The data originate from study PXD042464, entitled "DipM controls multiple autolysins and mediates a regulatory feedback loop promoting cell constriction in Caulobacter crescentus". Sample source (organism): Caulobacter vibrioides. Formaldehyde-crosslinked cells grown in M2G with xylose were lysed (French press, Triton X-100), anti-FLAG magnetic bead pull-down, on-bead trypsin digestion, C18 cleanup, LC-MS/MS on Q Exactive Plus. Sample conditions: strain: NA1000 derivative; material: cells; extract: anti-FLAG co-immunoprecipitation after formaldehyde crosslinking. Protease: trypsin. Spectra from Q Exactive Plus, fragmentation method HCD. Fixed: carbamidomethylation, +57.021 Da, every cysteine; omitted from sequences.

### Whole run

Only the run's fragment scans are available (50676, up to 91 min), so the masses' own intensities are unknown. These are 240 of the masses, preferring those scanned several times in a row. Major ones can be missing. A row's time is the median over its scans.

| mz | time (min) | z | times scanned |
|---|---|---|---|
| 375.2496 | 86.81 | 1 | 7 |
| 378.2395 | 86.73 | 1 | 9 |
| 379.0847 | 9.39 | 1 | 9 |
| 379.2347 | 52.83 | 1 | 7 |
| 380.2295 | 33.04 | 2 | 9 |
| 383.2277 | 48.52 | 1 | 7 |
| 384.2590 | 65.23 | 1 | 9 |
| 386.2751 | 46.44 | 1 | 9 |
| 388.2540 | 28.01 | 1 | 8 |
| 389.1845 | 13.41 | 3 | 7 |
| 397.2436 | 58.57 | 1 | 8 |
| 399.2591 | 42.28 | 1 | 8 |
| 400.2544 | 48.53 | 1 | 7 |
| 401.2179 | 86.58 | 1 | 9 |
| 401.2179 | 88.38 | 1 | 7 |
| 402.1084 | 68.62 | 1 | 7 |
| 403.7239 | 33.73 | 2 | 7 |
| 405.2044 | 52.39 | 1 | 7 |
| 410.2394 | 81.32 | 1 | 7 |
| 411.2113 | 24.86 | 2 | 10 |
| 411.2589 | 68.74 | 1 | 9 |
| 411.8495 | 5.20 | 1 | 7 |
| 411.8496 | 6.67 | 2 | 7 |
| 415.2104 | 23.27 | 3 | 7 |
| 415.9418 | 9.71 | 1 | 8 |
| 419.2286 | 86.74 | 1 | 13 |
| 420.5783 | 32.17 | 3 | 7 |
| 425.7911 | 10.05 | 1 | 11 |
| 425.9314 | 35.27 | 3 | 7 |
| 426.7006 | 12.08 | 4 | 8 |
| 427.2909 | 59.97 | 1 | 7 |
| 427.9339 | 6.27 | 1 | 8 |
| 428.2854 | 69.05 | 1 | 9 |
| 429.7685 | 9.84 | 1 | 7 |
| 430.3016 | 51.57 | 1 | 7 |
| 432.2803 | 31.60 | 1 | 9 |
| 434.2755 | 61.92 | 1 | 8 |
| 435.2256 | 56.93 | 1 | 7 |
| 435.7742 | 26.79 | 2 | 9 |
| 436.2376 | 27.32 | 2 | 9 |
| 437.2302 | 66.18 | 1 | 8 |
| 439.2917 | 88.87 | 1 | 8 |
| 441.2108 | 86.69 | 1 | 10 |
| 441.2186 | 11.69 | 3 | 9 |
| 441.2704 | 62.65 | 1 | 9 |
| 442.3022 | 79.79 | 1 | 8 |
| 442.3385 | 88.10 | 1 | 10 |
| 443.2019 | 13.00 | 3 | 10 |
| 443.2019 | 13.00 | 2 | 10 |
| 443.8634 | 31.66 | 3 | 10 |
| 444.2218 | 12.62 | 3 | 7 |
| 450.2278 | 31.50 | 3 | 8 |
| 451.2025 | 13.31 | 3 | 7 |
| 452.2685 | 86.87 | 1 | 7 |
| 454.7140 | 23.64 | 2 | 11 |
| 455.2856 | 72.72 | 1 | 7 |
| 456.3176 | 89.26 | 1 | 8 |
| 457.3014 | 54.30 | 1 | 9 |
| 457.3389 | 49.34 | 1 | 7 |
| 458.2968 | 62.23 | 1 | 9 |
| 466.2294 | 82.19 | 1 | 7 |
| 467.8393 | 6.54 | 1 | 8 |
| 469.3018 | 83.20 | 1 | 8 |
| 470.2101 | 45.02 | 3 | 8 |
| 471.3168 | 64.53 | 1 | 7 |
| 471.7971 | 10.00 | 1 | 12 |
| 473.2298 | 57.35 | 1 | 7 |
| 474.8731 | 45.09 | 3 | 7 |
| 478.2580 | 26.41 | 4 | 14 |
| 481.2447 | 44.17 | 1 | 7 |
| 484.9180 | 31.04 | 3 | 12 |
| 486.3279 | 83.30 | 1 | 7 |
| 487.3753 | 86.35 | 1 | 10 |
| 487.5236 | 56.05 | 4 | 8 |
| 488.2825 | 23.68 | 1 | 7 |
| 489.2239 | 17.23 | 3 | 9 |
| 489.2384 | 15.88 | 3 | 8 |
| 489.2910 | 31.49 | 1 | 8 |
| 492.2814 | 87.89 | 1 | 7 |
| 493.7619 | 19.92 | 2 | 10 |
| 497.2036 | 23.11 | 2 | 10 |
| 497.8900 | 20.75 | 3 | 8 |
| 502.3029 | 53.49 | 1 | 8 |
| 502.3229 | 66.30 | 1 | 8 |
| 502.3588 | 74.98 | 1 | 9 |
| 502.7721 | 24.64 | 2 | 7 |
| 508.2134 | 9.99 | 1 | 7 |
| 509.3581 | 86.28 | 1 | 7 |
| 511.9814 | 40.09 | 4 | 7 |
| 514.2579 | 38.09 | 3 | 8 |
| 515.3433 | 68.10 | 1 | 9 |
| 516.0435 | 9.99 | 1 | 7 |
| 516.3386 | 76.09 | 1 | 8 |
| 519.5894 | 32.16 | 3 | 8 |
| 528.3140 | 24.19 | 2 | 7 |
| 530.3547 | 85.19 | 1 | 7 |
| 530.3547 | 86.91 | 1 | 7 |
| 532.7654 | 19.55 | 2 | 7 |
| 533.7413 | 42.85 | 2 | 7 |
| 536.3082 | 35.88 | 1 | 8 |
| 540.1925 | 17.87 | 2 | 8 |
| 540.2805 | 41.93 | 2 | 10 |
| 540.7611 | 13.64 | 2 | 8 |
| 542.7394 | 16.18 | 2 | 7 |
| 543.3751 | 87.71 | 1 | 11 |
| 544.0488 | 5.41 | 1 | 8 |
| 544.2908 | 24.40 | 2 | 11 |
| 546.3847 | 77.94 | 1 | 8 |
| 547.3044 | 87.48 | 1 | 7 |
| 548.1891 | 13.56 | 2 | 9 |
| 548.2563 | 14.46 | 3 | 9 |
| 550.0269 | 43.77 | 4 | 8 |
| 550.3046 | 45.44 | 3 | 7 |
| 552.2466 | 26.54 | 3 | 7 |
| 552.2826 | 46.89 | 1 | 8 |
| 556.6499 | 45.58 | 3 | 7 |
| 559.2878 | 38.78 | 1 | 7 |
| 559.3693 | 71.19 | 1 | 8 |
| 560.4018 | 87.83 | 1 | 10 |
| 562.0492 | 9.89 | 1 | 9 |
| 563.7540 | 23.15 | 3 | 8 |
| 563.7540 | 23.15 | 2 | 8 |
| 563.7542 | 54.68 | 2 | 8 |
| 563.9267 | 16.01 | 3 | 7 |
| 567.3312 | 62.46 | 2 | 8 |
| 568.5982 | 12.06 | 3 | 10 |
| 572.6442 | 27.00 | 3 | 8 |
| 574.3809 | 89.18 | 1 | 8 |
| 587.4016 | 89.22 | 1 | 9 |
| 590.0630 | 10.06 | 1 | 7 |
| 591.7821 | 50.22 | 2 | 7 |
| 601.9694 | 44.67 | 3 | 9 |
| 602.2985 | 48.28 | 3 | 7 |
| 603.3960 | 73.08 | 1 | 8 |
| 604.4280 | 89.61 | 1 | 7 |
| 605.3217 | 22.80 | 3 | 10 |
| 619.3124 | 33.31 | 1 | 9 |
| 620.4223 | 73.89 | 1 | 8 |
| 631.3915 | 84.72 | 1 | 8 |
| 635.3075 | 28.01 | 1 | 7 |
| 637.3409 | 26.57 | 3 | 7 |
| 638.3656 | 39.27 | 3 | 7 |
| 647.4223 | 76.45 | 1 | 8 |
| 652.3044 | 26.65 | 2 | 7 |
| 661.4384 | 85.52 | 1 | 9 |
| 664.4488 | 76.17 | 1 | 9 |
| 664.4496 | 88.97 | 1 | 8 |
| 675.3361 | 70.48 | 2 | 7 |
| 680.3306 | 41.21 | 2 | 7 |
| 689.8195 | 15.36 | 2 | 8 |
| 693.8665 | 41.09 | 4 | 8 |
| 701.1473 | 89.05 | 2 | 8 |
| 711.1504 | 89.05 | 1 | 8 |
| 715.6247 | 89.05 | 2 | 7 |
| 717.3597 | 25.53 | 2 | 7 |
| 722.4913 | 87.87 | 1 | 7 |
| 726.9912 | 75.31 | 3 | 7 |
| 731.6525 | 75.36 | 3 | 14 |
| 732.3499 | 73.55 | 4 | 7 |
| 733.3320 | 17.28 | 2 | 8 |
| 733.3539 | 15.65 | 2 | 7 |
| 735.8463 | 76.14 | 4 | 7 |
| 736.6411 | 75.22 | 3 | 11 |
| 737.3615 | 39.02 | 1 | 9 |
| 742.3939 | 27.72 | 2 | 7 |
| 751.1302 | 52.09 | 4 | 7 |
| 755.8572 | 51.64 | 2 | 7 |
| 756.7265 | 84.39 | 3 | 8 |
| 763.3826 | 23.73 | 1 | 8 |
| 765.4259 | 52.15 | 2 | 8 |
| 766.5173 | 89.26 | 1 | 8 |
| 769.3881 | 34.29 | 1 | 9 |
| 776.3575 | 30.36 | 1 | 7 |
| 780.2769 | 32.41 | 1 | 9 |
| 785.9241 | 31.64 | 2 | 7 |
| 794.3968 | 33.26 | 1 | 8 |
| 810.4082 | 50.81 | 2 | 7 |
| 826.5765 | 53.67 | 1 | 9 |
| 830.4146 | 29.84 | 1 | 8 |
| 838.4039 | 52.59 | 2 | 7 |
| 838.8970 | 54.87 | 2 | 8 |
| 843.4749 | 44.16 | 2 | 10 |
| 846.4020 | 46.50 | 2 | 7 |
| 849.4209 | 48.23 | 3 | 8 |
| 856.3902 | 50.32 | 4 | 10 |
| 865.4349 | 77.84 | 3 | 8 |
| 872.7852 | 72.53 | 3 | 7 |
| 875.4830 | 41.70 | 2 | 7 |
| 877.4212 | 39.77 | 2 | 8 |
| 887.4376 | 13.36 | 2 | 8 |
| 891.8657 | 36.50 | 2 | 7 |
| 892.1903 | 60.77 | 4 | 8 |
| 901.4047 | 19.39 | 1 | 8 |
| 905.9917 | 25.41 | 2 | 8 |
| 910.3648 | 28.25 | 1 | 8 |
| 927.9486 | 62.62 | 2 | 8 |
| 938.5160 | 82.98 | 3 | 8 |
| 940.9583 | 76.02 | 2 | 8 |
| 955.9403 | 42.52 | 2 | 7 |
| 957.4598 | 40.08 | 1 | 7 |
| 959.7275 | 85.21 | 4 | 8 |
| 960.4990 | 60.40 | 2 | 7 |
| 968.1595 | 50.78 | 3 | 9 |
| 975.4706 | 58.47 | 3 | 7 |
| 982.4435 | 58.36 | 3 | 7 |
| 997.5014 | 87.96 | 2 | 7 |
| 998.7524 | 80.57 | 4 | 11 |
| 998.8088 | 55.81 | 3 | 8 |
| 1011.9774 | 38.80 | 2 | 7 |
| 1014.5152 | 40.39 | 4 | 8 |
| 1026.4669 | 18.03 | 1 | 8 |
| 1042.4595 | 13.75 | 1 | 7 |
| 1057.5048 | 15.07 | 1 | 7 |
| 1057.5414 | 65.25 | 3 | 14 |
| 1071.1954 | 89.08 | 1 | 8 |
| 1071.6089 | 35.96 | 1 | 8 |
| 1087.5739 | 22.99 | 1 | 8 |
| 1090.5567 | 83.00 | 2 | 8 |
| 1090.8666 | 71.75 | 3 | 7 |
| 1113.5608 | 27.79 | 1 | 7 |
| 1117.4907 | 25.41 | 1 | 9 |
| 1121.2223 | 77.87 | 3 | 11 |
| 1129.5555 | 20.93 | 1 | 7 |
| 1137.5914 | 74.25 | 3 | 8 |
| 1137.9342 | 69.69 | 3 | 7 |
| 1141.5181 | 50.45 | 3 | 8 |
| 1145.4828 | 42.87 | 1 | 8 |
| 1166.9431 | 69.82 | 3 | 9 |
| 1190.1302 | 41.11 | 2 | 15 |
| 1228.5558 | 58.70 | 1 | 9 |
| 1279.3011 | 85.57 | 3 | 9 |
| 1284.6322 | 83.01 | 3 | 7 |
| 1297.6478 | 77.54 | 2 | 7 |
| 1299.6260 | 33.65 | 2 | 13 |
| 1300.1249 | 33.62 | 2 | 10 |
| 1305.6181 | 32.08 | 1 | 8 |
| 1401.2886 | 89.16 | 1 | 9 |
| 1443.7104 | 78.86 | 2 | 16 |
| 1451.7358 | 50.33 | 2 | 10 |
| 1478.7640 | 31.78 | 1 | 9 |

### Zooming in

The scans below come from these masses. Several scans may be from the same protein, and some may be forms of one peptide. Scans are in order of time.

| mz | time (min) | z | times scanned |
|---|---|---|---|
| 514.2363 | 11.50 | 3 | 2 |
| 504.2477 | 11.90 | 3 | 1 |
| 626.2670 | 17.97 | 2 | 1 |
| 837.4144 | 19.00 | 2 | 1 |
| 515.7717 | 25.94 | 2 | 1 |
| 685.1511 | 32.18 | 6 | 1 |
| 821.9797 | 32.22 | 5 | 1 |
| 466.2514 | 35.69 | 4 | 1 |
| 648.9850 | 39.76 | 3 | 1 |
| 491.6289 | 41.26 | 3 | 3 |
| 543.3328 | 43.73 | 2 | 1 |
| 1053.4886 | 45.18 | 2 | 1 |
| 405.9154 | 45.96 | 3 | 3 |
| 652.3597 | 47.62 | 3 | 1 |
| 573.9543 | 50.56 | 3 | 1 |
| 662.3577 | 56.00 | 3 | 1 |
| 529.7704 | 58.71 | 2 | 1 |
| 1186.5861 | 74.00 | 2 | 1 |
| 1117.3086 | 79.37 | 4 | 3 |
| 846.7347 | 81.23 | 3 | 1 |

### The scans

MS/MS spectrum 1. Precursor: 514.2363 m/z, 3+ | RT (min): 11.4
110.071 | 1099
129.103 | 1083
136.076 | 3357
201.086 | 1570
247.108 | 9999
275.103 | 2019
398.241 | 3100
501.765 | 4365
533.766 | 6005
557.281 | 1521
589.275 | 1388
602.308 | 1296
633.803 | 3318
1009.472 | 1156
Interpretation: (pyro)-QYAEGNM(ox)GHRPGPK
Probability correct: 60%
Lower-ranked matches: something else (40%)
Interpreted peaks:
- Imm-H, 110.071
- y1-18, 129.103
- Imm-Y, 136.076
- internal AE, 201.086
- a2, 247.108
- b2, 275.103
- y4, 398.241
- y10-64^2, 501.765
- y10^2, 533.766
- y11-18^2, 589.275
- y12^2, 633.803

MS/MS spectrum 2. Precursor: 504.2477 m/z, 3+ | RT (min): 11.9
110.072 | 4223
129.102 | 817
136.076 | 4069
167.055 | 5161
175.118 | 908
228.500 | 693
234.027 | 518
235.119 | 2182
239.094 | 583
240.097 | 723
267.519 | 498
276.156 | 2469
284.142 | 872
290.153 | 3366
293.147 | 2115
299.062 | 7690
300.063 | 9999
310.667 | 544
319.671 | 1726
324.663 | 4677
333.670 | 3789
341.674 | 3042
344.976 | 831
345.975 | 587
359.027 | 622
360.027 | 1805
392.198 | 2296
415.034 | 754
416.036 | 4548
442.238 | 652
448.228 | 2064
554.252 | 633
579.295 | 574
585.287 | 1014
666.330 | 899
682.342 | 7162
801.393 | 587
Interpretation: GRVEHSYPHSWR
Probability correct: 99%
Interpreted peaks:
- Imm-H, 110.072
- Imm-Y, 136.076
- y1, 175.118
- internal PH, 235.119
- y4-18^2, 284.142
- b5^2, 290.153
- y4^2, 293.147
- b6-18^2, 324.663
- b6^2, 333.670
- y5^2, 341.674
- b4, 442.238
- y3, 448.228
- b5, 579.295
- y4, 585.287
- b6, 666.330
- y5, 682.342

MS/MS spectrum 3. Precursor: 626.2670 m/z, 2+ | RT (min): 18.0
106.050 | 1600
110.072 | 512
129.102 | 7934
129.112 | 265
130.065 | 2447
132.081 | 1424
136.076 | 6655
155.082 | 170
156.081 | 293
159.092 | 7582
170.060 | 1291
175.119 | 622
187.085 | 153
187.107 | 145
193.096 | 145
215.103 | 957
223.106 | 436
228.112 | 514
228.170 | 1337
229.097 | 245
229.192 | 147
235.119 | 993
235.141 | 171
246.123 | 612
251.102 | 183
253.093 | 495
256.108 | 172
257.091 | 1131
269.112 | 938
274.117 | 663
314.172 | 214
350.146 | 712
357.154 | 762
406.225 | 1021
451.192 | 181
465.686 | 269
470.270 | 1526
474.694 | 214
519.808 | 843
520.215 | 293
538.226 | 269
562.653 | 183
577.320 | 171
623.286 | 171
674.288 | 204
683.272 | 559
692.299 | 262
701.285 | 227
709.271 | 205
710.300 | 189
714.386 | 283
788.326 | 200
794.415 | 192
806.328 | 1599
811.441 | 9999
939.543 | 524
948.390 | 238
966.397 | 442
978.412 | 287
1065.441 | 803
Interpretation: WSTAPHDTSYS
Probability correct: 90%
Interpreted peaks:
- y1, 106.050
- Imm-H, 110.072
- Imm-Y, 136.076
- Imm-W, 159.092
- a2, 246.123
- y2-18, 251.102
- b2-18, 256.108
- y2, 269.112
- b2, 274.117
- internal PHD, 350.146
- b3-18, 357.154
- internal PHDT, 451.192
- internal PHDTS, 538.226
- internal PHDTSY, 701.285
- y6, 709.271
- y7, 806.328
- y9, 978.412
- y10, 1065.441

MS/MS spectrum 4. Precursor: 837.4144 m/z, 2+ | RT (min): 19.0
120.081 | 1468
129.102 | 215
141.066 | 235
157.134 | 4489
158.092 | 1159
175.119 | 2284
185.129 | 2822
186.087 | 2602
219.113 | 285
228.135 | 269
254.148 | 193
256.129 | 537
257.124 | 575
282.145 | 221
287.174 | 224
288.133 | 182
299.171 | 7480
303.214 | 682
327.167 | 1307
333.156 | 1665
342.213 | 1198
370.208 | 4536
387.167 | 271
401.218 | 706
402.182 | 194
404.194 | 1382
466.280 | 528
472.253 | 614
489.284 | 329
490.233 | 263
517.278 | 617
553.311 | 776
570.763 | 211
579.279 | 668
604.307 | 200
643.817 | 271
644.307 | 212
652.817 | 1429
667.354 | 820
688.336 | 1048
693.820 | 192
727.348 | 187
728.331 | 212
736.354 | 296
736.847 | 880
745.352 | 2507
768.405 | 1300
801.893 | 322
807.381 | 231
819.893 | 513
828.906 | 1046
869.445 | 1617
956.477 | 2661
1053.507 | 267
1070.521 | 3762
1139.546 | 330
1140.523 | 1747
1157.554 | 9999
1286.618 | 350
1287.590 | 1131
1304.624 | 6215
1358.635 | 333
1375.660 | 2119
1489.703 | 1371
Interpretation: AINAFSNSTTNSYKR
Probability correct: 99%
Interpreted peaks:
- Imm-F, 120.081
- a2, 157.134
- y1-17, 158.092
- y1, 175.119
- b2, 185.129
- internal NA, 186.087
- internal AF, 219.113
- internal IN, 228.135
- b3-17, 282.145
- b3, 299.171
- y2, 303.214
- internal NAF, 333.156
- a4, 342.213
- b4, 370.208
- y3, 466.280
- a5, 489.284
- b5, 517.278
- y4, 553.311
- y10-17^2, 570.763
- y10^2, 579.279
- b6, 604.307
- y11-18^2, 643.817
- y11-17^2, 644.307
- y11^2, 652.817
- y5, 667.354
- y12^2, 688.336
- y13-18^2, 736.354
- y13-17^2, 736.847
- y13^2, 745.352
- y6, 768.405
- y14^2, 801.893
- p-17^2, 828.906
- y7, 869.445
- y8, 956.477
- y9-17, 1053.507
- y9, 1070.521
- y10-18, 1139.546
- y10-17, 1140.523
- y10, 1157.554
- y11-18, 1286.618
- y11-17, 1287.590
- y11, 1304.624
- y12-17, 1358.635
- y12, 1375.660
- y13, 1489.703

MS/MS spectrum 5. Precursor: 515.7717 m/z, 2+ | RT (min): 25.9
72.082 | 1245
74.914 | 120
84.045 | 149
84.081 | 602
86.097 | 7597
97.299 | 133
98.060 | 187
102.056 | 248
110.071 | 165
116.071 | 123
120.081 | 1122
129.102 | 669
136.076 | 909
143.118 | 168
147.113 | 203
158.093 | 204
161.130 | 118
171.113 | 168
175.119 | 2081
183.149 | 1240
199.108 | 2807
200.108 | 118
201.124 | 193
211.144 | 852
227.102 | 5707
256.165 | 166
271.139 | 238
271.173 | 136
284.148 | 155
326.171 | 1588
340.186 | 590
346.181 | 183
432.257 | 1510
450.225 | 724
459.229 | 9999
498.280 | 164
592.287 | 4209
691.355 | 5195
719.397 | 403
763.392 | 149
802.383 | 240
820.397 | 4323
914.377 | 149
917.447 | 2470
Interpretation: IPEVCGSLR
Probability correct: 99%
Interpreted peaks:
- Imm-V, 72.082
- Imm-E-18, 84.045
- Imm-L/I, 86.097
- Imm-E, 102.056
- y1-17, 158.093
- y1, 175.119
- a2, 183.149
- internal PE-28, 199.108
- internal SL, 201.124
- b2, 211.144
- internal PE, 227.102
- y2-17, 271.173
- internal PEV, 326.171
- b3, 340.186
- y6^2, 346.181
- y4, 432.257
- y8-18^2, 450.225
- y8^2, 459.229
- y5, 592.287
- y6, 691.355
- y7-18, 802.383
- y7, 820.397
- y8, 917.447

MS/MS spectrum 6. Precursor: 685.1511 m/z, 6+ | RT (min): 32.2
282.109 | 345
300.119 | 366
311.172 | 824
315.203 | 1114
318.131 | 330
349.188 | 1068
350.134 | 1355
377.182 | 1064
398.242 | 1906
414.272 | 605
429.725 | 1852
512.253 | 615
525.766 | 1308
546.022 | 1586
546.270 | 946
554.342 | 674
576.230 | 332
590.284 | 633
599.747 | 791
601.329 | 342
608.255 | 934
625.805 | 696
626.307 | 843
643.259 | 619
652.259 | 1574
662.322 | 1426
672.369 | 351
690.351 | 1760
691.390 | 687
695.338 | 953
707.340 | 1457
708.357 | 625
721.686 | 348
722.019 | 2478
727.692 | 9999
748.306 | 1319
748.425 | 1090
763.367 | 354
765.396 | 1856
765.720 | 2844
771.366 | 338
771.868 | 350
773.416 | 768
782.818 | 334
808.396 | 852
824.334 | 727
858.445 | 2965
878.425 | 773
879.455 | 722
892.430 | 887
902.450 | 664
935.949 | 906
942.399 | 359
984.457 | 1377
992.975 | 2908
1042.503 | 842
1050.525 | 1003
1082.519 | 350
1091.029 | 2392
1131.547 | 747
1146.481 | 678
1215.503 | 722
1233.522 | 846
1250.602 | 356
Interpretation: WSTAPHDTSYSFDSTELPVNSNKQYAEGNMGHRPGPK
Probability correct: 99%
Interpreted peaks:
- internal STE-18, 300.119
- internal PVN, 311.172
- internal STE, 318.131
- internal SFD, 350.134
- y4, 398.242
- y10^2, 525.766
- y5, 554.342
- y11^2, 590.284
- b11-18^2, 608.255
- y12^2, 625.805
- y12^2 isotope, 626.307
- y18^3, 662.322
- y6, 691.390
- y19^3, 695.338
- y13^2, 707.340
- y20^3, 727.692
- b13^2, 748.306
- y7, 748.425
- y21^3, 765.396
- y14^2, 771.366
- y14^2 isotope, 771.868
- b14-18^2, 782.818
- y22^3, 808.396
- y8, 879.455
- y16^2, 892.430
- y17^2, 935.949
- y18-17^2, 984.457
- y18^2, 992.975
- y19^2, 1042.503
- y10, 1050.525
- y20-17^2, 1082.519
- y20^2, 1091.029
- b10, 1146.481
- b11-18, 1215.503
- b11, 1233.522
- y12, 1250.602

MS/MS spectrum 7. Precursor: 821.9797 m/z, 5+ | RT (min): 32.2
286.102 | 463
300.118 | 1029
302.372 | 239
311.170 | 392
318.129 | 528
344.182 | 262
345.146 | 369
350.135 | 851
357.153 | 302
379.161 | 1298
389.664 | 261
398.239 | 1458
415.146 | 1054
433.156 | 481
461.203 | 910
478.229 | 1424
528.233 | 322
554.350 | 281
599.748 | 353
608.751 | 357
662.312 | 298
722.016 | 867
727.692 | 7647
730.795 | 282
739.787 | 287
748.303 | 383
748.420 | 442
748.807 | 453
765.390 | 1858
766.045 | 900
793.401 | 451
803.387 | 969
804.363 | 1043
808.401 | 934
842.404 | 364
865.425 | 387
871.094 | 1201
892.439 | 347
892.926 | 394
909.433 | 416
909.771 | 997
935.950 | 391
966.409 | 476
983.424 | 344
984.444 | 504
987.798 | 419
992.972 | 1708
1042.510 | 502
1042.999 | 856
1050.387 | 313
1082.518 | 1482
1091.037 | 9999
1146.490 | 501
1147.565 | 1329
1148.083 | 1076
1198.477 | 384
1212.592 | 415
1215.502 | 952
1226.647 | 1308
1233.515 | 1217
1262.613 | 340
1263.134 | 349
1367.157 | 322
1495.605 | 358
Same neutral mass as scan 6, at another charge and at about the same time. Shared peaks include that scan's y17^2, y18^2, y18^3, y19^2, y20^2, y20^3, y21^3 and y22^3.
Interpretation: WSTAPHDTSYSFDSTELPVNSNKQYAEGNMGHRPGPK
Probability correct: 90%
Interpreted peaks:
- internal STE-18, 300.118
- internal PVN, 311.170
- internal STE, 318.129
- internal TEL, 344.182
- internal SFD, 350.135
- b3-18, 357.153
- y4, 398.239
- internal DSTE, 433.156
- y5, 554.350
- y18^3, 662.312
- y20^3, 727.692
- b13^2, 748.303
- y7, 748.420
- b13^2 isotope, 748.807
- y21^3, 765.390
- y22^3, 808.401
- y24^3, 871.094
- y16^2, 892.439
- y25^3, 909.433
- y25^3 isotope, 909.771
- y17^2, 935.950
- b9, 983.424
- y18-17^2, 984.444
- y18^2, 992.972
- y19^2, 1042.510
- y20-17^2, 1082.518
- y20^2, 1091.037
- b10, 1146.490
- y21^2, 1147.565
- b11-18, 1215.502
- b11, 1233.515
- y23^2, 1262.613
- b13, 1495.605

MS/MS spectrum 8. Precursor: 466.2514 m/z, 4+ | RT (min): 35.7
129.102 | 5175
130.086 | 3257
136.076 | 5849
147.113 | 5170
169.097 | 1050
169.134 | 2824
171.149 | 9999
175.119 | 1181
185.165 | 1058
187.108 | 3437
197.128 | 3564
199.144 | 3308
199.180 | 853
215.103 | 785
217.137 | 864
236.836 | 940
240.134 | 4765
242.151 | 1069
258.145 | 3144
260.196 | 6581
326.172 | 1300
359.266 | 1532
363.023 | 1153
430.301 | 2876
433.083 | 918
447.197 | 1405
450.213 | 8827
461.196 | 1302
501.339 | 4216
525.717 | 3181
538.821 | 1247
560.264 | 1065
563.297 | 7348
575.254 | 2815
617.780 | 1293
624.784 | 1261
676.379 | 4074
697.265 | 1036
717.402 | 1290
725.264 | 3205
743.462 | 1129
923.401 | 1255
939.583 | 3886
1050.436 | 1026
Interpretation: VVDDYGHHPVEIAAVLK
Probability correct: 99%
Interpreted peaks:
- y1-18, 129.102
- y1-17, 130.086
- Imm-Y, 136.076
- y1, 147.113
- internal PV-28, 169.134
- a2, 171.149
- internal VD-28, 187.108
- internal PV, 197.128
- b2, 199.144
- internal VD, 215.103
- internal AAV, 242.151
- y2, 260.196
- internal PVE, 326.172
- y3, 359.266
- y4, 430.301
- y5, 501.339
- y10^2, 538.821
- b10^2, 560.264
- b11^2, 624.784
- y13^2, 717.402
- y7, 743.462
- b8, 923.401
- y9, 939.583

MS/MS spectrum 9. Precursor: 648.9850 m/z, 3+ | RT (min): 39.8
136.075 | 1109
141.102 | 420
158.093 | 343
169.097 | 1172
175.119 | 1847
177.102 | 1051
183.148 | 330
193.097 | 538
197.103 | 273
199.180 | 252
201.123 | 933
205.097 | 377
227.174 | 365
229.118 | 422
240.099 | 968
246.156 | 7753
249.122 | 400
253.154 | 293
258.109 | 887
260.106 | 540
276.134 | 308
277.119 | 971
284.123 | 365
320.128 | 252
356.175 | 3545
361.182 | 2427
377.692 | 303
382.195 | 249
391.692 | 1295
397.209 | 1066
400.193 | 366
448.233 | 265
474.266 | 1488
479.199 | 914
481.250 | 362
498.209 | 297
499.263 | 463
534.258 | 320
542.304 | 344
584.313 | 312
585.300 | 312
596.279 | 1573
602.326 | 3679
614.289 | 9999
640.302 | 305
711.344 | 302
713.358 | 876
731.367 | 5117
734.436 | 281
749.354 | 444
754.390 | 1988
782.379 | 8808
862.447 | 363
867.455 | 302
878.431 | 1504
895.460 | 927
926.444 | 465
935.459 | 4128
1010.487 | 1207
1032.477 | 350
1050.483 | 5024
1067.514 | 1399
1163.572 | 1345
Interpretation: GRGEVDPALDGFEQIDAR
Probability correct: 99%
Interpreted peaks:
- internal PA-28, 141.102
- y1-17, 158.093
- internal PA, 169.097
- y1, 175.119
- internal GF-28, 177.102
- b2-17, 197.103
- internal EV-28, 201.123
- internal GF, 205.097
- internal EV, 229.118
- internal EQ-18, 240.099
- y2, 246.156
- internal FE-28, 249.122
- internal EQ, 258.109
- internal FE, 277.119
- internal DPA, 284.123
- b7^2, 356.175
- y3, 361.182
- b8^2, 391.692
- internal DPAL, 397.209
- b4, 400.193
- b9^2, 448.233
- y4, 474.266
- b5-18, 481.250
- b5, 499.263
- b11^2, 534.258
- y5-18, 584.313
- y5-17, 585.300
- b6-18, 596.279
- y5, 602.326
- b6, 614.289
- b7, 711.344
- y6-18, 713.358
- y6, 731.367
- b8, 782.379
- y7, 878.431
- b9, 895.460
- y8, 935.459
- b10, 1010.487
- y9-18, 1032.477
- y9, 1050.483
- b11, 1067.514
- y10, 1163.572

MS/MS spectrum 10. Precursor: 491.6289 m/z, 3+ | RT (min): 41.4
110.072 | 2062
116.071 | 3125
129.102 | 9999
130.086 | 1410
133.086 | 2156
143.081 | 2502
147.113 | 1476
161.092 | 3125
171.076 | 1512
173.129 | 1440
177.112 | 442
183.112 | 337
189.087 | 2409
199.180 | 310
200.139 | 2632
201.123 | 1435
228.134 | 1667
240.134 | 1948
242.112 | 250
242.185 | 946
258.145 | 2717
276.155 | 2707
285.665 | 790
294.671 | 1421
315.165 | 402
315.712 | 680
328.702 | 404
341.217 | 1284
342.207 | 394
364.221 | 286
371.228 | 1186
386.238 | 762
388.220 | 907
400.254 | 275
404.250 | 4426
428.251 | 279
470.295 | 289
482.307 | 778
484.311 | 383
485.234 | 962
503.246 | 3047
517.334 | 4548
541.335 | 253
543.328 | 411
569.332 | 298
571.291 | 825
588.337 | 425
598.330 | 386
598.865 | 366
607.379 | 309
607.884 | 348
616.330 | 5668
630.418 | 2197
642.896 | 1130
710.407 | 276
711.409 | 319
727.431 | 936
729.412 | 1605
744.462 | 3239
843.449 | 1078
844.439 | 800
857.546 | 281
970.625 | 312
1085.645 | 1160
Interpretation: STAKDILNLIKEK
Probability correct: 99%
Interpreted peaks:
- y1-18, 129.102
- y1-17, 130.086
- y1, 147.113
- a2, 161.092
- b2-18, 171.076
- b2, 189.087
- internal AK, 200.139
- internal LN, 228.134
- b3-18, 242.112
- internal IK, 242.185
- y2-18, 258.145
- y2, 276.155
- internal AKD, 315.165
- y5^2, 315.712
- internal ILN, 341.217
- y6-17^2, 364.221
- internal IKE, 371.228
- y3-18, 386.238
- b4, 388.220
- y3, 404.250
- internal AKDI, 428.251
- internal KDIL, 470.295
- internal LIKE, 484.311
- b5-18, 485.234
- b5, 503.246
- y4, 517.334
- y9^2, 543.328
- a6, 588.337
- y10-17^2, 598.865
- y10^2, 607.379
- y10^2 isotope, 607.884
- b6, 616.330
- y5, 630.418
- y11^2, 642.896
- b7-18, 711.409
- y6-17, 727.431
- b7, 729.412
- y6, 744.462
- b8, 843.449
- y7, 857.546
- y8, 970.625
- y9, 1085.645

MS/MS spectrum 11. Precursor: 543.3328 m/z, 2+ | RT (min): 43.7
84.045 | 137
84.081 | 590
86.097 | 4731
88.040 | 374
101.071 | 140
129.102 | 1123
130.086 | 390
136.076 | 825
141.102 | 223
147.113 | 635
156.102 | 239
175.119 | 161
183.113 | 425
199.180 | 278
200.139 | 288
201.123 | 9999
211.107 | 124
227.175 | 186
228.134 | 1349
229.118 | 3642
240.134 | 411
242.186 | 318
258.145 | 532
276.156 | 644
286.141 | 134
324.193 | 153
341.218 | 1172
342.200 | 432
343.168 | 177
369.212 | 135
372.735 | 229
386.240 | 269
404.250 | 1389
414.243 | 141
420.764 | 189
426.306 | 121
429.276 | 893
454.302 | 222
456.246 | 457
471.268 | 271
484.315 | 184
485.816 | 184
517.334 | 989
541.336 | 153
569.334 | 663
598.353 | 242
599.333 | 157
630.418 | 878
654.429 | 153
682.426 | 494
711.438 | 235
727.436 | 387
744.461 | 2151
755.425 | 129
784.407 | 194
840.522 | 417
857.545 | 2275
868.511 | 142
Relative to scan 10, the neutral mass is about 387.21 Da lighter. Recurring here: scan 10's y1, y2, y3, y4, y5, y6 and y7. Moved by the same mass: scan 10's b6 to 229.118 (b2 here), b7 to 342.200 (b3 here), b8 to 456.246 (b4 here).
Interpretation: DILNLIKEK
Probability correct: 99%
Interpreted peaks:
- Imm-E-18, 84.045
- Imm-K-17, 84.081
- Imm-L/I, 86.097
- a1, 88.040
- y1-18, 129.102
- y1-17, 130.086
- y1, 147.113
- internal IL-28, 199.180
- internal LN-28, 200.139
- a2, 201.123
- b2-18, 211.107
- internal IL, 227.175
- internal LN, 228.134
- b2, 229.118
- internal IK, 242.186
- y2-18, 258.145
- y2, 276.156
- b3-18, 324.193
- internal ILN, 341.218
- b3, 342.200
- y6^2, 372.735
- y3-18, 386.240
- y3, 404.250
- y7-17^2, 420.764
- y7^2, 429.276
- internal ILNL, 454.302
- b4, 456.246
- internal LIKE, 484.315
- y8^2, 485.816
- y4, 517.334
- a5, 541.336
- b5, 569.334
- y5, 630.418
- y6-17, 727.436
- y6, 744.461
- y7-17, 840.522
- y7, 857.545

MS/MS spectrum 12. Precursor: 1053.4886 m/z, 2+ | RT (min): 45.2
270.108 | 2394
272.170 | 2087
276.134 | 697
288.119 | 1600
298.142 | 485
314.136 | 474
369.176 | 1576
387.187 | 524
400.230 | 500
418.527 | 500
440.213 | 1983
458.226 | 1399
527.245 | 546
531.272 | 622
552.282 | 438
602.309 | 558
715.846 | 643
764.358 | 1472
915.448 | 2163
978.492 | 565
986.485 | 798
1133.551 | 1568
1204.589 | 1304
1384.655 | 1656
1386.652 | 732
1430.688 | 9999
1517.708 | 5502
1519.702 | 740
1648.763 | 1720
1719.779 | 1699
Interpretation: DATVAMSPEAFAGQQAMGAPR
Probability correct: 99%
Interpreted peaks:
- b3-18, 270.108
- y2, 272.170
- internal FAG, 276.134
- b3, 288.119
- internal PEA, 298.142
- internal SPE, 314.136
- b4-18, 369.176
- b4, 387.187
- y4, 400.230
- b5-18, 440.213
- b5, 458.226
- y5, 531.272
- y6, 602.309
- y14^2, 715.846
- y9, 915.448
- y10, 986.485
- y11, 1133.551
- y12, 1204.589
- y14, 1430.688
- y15, 1517.708
- y16, 1648.763
- y17, 1719.779

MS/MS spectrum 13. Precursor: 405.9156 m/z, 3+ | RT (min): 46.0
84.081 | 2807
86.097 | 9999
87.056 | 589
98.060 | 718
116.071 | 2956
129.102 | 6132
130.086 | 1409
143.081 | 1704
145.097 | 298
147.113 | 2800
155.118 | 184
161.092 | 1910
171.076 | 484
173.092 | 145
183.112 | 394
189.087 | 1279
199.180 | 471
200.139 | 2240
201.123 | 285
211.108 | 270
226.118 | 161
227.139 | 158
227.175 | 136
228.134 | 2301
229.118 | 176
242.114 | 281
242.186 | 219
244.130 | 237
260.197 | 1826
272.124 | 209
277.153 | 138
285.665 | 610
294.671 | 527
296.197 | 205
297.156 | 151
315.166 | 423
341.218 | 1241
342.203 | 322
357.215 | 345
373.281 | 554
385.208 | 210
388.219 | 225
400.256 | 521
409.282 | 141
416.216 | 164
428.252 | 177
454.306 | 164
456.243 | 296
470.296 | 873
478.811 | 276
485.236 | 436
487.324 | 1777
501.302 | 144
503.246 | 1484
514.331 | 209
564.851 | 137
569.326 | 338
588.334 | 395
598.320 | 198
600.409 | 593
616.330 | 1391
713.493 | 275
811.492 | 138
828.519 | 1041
Relative to scan 10, this peptide measures about 257.14 Da lighter. Shared peaks include scan 10's b2, b4, b5, b6 and y1. Moved by the same mass: scan 10's y4 to 260.197 (y2 here), y5 to 373.281 (y3 here), y6 to 487.324 (y4 here), y7 to 600.409 (y5 here), y8 to 713.493 (y6 here).
Interpretation: STAKDILNLIK
Probability correct: 99%
Interpreted peaks:
- Imm-K-17, 84.081
- Imm-L/I, 86.097
- Imm-N, 87.056
- y1-18, 129.102
- y1-17, 130.086
- internal TA-28, 145.097
- y1, 147.113
- a2, 161.092
- b2-18, 171.076
- internal TA, 173.092
- b2, 189.087
- internal IL-28, 199.180
- internal AK, 200.139
- internal DI-28, 201.123
- internal IL, 227.175
- internal LN, 228.134
- internal DI, 229.118
- b3-18, 242.114
- y2-18, 242.186
- internal KD, 244.130
- y2, 260.197
- internal AKD, 315.166
- internal ILN, 341.218
- internal DIL, 342.203
- internal KDI, 357.215
- y3, 373.281
- b4, 388.219
- internal TAKD, 416.216
- internal AKDI, 428.252
- internal ILNL, 454.306
- internal DILN, 456.243
- y4-17, 470.296
- y8^2, 478.811
- b5-18, 485.236
- y4, 487.324
- b5, 503.246
- y9^2, 514.331
- y10^2, 564.851
- a6, 588.334
- b6-18, 598.320
- y5, 600.409
- b6, 616.330
- y6, 713.493
- y7-17, 811.492
- y7, 828.519

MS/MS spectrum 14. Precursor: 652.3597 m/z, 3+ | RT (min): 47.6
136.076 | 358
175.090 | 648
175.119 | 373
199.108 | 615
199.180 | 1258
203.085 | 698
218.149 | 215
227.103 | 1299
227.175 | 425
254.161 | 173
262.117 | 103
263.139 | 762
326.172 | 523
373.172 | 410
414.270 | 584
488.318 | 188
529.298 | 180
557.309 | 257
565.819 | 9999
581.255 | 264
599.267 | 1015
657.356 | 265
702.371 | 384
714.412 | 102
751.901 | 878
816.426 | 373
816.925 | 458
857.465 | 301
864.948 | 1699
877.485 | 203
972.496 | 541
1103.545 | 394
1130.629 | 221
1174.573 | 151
Interpretation: ILPEVGTDPRYPELSLR
Probability correct: 99%
Interpreted peaks:
- Imm-Y, 136.076
- y1, 175.119
- internal PE-28, 199.108
- a2, 199.180
- internal PE, 227.103
- b2, 227.175
- internal PR, 254.161
- internal PEV, 326.172
- internal VGTD, 373.172
- y4, 488.318
- y9-17^2, 557.309
- y9^2, 565.819
- internal PEVGTD, 599.267
- y12^2, 702.371
- y6, 714.412
- y13^2, 751.901
- y14^2, 816.426
- y14^2 isotope, 816.925
- y15^2, 864.948
- y7, 877.485
- y9, 1130.629
Further peaks fit a co-eluting peptide: MAMDSLQDPVAK, 2+, precursor 653.31. Ions: b2 203.085, y2 218.149, y4 414.270, y5 529.298, y6 657.356, y9 972.496, y10 1103.545, y11 1174.573

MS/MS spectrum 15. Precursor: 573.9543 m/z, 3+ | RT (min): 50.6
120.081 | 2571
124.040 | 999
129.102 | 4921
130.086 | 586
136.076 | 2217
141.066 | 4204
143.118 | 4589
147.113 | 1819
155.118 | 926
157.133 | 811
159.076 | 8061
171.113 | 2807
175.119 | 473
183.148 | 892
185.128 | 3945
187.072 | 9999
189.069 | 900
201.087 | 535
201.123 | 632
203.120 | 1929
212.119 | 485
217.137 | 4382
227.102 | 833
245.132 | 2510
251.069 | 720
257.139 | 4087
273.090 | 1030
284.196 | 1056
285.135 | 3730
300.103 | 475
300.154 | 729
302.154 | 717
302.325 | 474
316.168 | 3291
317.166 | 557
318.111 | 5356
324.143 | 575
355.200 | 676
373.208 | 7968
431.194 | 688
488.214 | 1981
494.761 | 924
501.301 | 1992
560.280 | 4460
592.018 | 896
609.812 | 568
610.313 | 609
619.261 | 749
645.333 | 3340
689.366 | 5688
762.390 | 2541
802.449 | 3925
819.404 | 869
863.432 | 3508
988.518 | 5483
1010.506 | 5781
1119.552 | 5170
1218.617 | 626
Interpretation: GEMLAVMGELGMKPEK
Probability correct: 99%
Interpreted peaks:
- y1-18, 129.102
- y1-17, 130.086
- internal AV-28, 143.118
- y1, 147.113
- internal LA-28, 157.133
- a2, 159.076
- internal AV, 171.113
- internal LA, 185.128
- b2, 187.072
- internal MG, 189.069
- internal ML-28, 217.137
- internal PE, 227.102
- internal ML, 245.132
- internal LAV, 284.196
- b3-18, 300.103
- internal GEL, 300.154
- internal AVM, 302.154
- internal MLA, 316.168
- internal GMK, 317.166
- b3, 318.111
- y3-18, 355.200
- y3, 373.208
- b4, 431.194
- y9^2, 494.761
- y4, 501.301
- y10^2, 560.280
- y11^2, 609.812
- y11^2 isotope, 610.313
- y12^2, 645.333
- y6, 689.366
- y7, 802.449
- y9, 988.518
- y10, 1119.552
- y11, 1218.617

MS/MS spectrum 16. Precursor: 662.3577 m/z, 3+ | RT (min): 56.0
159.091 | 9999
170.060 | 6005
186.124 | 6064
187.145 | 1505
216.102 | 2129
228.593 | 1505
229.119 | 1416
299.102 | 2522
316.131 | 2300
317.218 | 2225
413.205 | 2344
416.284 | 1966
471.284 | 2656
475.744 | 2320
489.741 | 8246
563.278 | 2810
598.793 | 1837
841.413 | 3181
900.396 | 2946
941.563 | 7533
Interpretation: WEEGEKTLAPSLDLVGKI
Probability correct: 60%
Lower-ranked matches: something else (40%)
Interpreted peaks:
- Imm-W, 159.091
- b2, 316.131
- y3, 317.218
- internal PSLD, 413.205
- y4, 416.284
- y9^2, 471.284
- y9, 941.563

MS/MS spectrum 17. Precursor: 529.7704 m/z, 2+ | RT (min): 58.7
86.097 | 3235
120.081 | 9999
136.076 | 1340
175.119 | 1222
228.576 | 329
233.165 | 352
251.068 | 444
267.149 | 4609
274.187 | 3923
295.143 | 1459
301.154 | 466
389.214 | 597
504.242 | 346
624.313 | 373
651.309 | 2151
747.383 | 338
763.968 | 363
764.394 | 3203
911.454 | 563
Interpretation: FFIFDDVR
Probability correct: 99%
Interpreted peaks:
- Imm-L/I, 86.097
- Imm-F, 120.081
- y1, 175.119
- a2, 267.149
- y2, 274.187
- b2, 295.143
- y3, 389.214
- y4, 504.242
- y5, 651.309
- y6, 764.394
- y7, 911.454

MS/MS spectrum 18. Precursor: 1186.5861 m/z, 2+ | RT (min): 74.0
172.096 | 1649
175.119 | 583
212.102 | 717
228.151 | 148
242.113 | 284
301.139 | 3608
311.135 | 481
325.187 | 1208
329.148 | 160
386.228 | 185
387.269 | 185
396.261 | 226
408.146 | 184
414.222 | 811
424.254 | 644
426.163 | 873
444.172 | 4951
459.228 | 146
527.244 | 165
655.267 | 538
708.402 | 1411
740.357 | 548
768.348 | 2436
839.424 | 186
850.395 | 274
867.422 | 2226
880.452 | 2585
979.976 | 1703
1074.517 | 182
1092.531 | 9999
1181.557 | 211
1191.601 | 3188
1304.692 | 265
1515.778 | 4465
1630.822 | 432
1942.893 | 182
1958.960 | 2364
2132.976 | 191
Interpretation: none found

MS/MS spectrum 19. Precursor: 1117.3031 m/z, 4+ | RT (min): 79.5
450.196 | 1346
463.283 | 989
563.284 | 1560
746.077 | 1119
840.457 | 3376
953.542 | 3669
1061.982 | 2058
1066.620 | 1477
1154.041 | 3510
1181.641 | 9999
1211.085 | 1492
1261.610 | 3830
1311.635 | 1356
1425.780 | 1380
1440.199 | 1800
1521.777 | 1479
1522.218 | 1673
Interpretation: LRPDLSSAIIDPFYQQTTLALFCDVVNPDTGTPYNRDPR
Probability correct: 60%
Lower-ranked matches: something else (40%)
Interpreted peaks:
- b8, 840.457
- b9, 953.542
- y18^2, 1061.982
- b10, 1066.620
- y20^2, 1154.041
- b11, 1181.641
- y23^2, 1311.635
- b13, 1425.780

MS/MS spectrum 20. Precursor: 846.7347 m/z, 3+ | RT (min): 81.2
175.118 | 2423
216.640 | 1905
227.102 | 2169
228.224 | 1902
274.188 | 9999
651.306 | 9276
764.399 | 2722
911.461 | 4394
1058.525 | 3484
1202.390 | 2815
Compared with scan 17, this peptide measures about 1479.66 Da heavier. The peaks in common include that scan's y1, y2, y5, y6 and y7.
Interpretation: SAGVGDTVYFGPEAEFFIFDDVR
Probability correct: 90%
Interpreted peaks:
- y1, 175.118
- internal PE, 227.102
- y2, 274.188
- y5, 651.306
- y6, 764.399
- y7, 911.461
- y8, 1058.525

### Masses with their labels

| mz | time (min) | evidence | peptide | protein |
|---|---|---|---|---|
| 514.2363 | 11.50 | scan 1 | (pyro)-QYAEGNM(ox)GHRPGPK (uncertain) | glnA, if the peptide is right |
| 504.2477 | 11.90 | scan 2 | GRVEHSYPHSWR | ileS |
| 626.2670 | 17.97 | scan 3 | WSTAPHDTSYS | glnA |
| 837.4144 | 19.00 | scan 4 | AINAFSNSTTNSYKR | glnA |
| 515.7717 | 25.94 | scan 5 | IPEVCGSLR | glnA |
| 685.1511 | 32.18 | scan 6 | WSTAPHDTSYSFDSTELPVNSNKQYAEGNMGHRPGPK | glnA |
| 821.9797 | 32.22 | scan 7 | WSTAPHDTSYSFDSTELPVNSNKQYAEGNMGHRPGPK | glnA |
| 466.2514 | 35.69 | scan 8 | VVDDYGHHPVEIAAVLK | murC |
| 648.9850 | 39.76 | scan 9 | GRGEVDPALDGFEQIDAR | Methyltransferase (A0A0H3C429) |
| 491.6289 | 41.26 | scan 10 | STAKDILNLIKEK | glnA |
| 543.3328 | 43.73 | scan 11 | DILNLIKEK | glnA |
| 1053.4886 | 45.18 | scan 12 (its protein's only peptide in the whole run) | DATVAMSPEAFAGQQAMGAPR | Alpha/beta hydrolase family protein (A0A0H3CAD2) (rests on one peptide) |
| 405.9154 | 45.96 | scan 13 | STAKDILNLIK | glnA |
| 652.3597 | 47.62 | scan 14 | ILPEVGTDPRYPELSLR | ileS |
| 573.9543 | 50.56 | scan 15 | GEMLAVMGELGMKPEK | glnA |
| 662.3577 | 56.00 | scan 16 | WEEGEKTLAPSLDLVGKI (uncertain) | Alkyl hydroperoxide reductase C (A0A0H3CDP2), if the peptide is right |
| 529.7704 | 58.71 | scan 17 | FFIFDDVR | glnA |
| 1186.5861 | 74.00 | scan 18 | no label | - |
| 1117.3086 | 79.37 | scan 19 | LRPDLSSAIIDPFYQQTTLALFCDVVNPDTGTPYNRDPR (uncertain) | glnA, if the peptide is right |
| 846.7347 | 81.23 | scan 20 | SAGVGDTVYFGPEAEFFIFDDVR | glnA |

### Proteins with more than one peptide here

- Scans 2 and 14: 2 peptides of Isoleucine--tRNA ligase (ileS, Q9AAA5). These scans cover residues 431-442 and 940-956 of its 969 residues.
- Scans 3, 4, 5, 6, 7, 10, 11, 13, 15, 17 and 20: 10 peptides of Glutamine synthetase (glnA, A0A0H3C9D7). These scans cover residues 2-14, 119-178, 195-210, 308-322 and 408-416 of its 469 residues. Scans 1 and 19 may belong here too.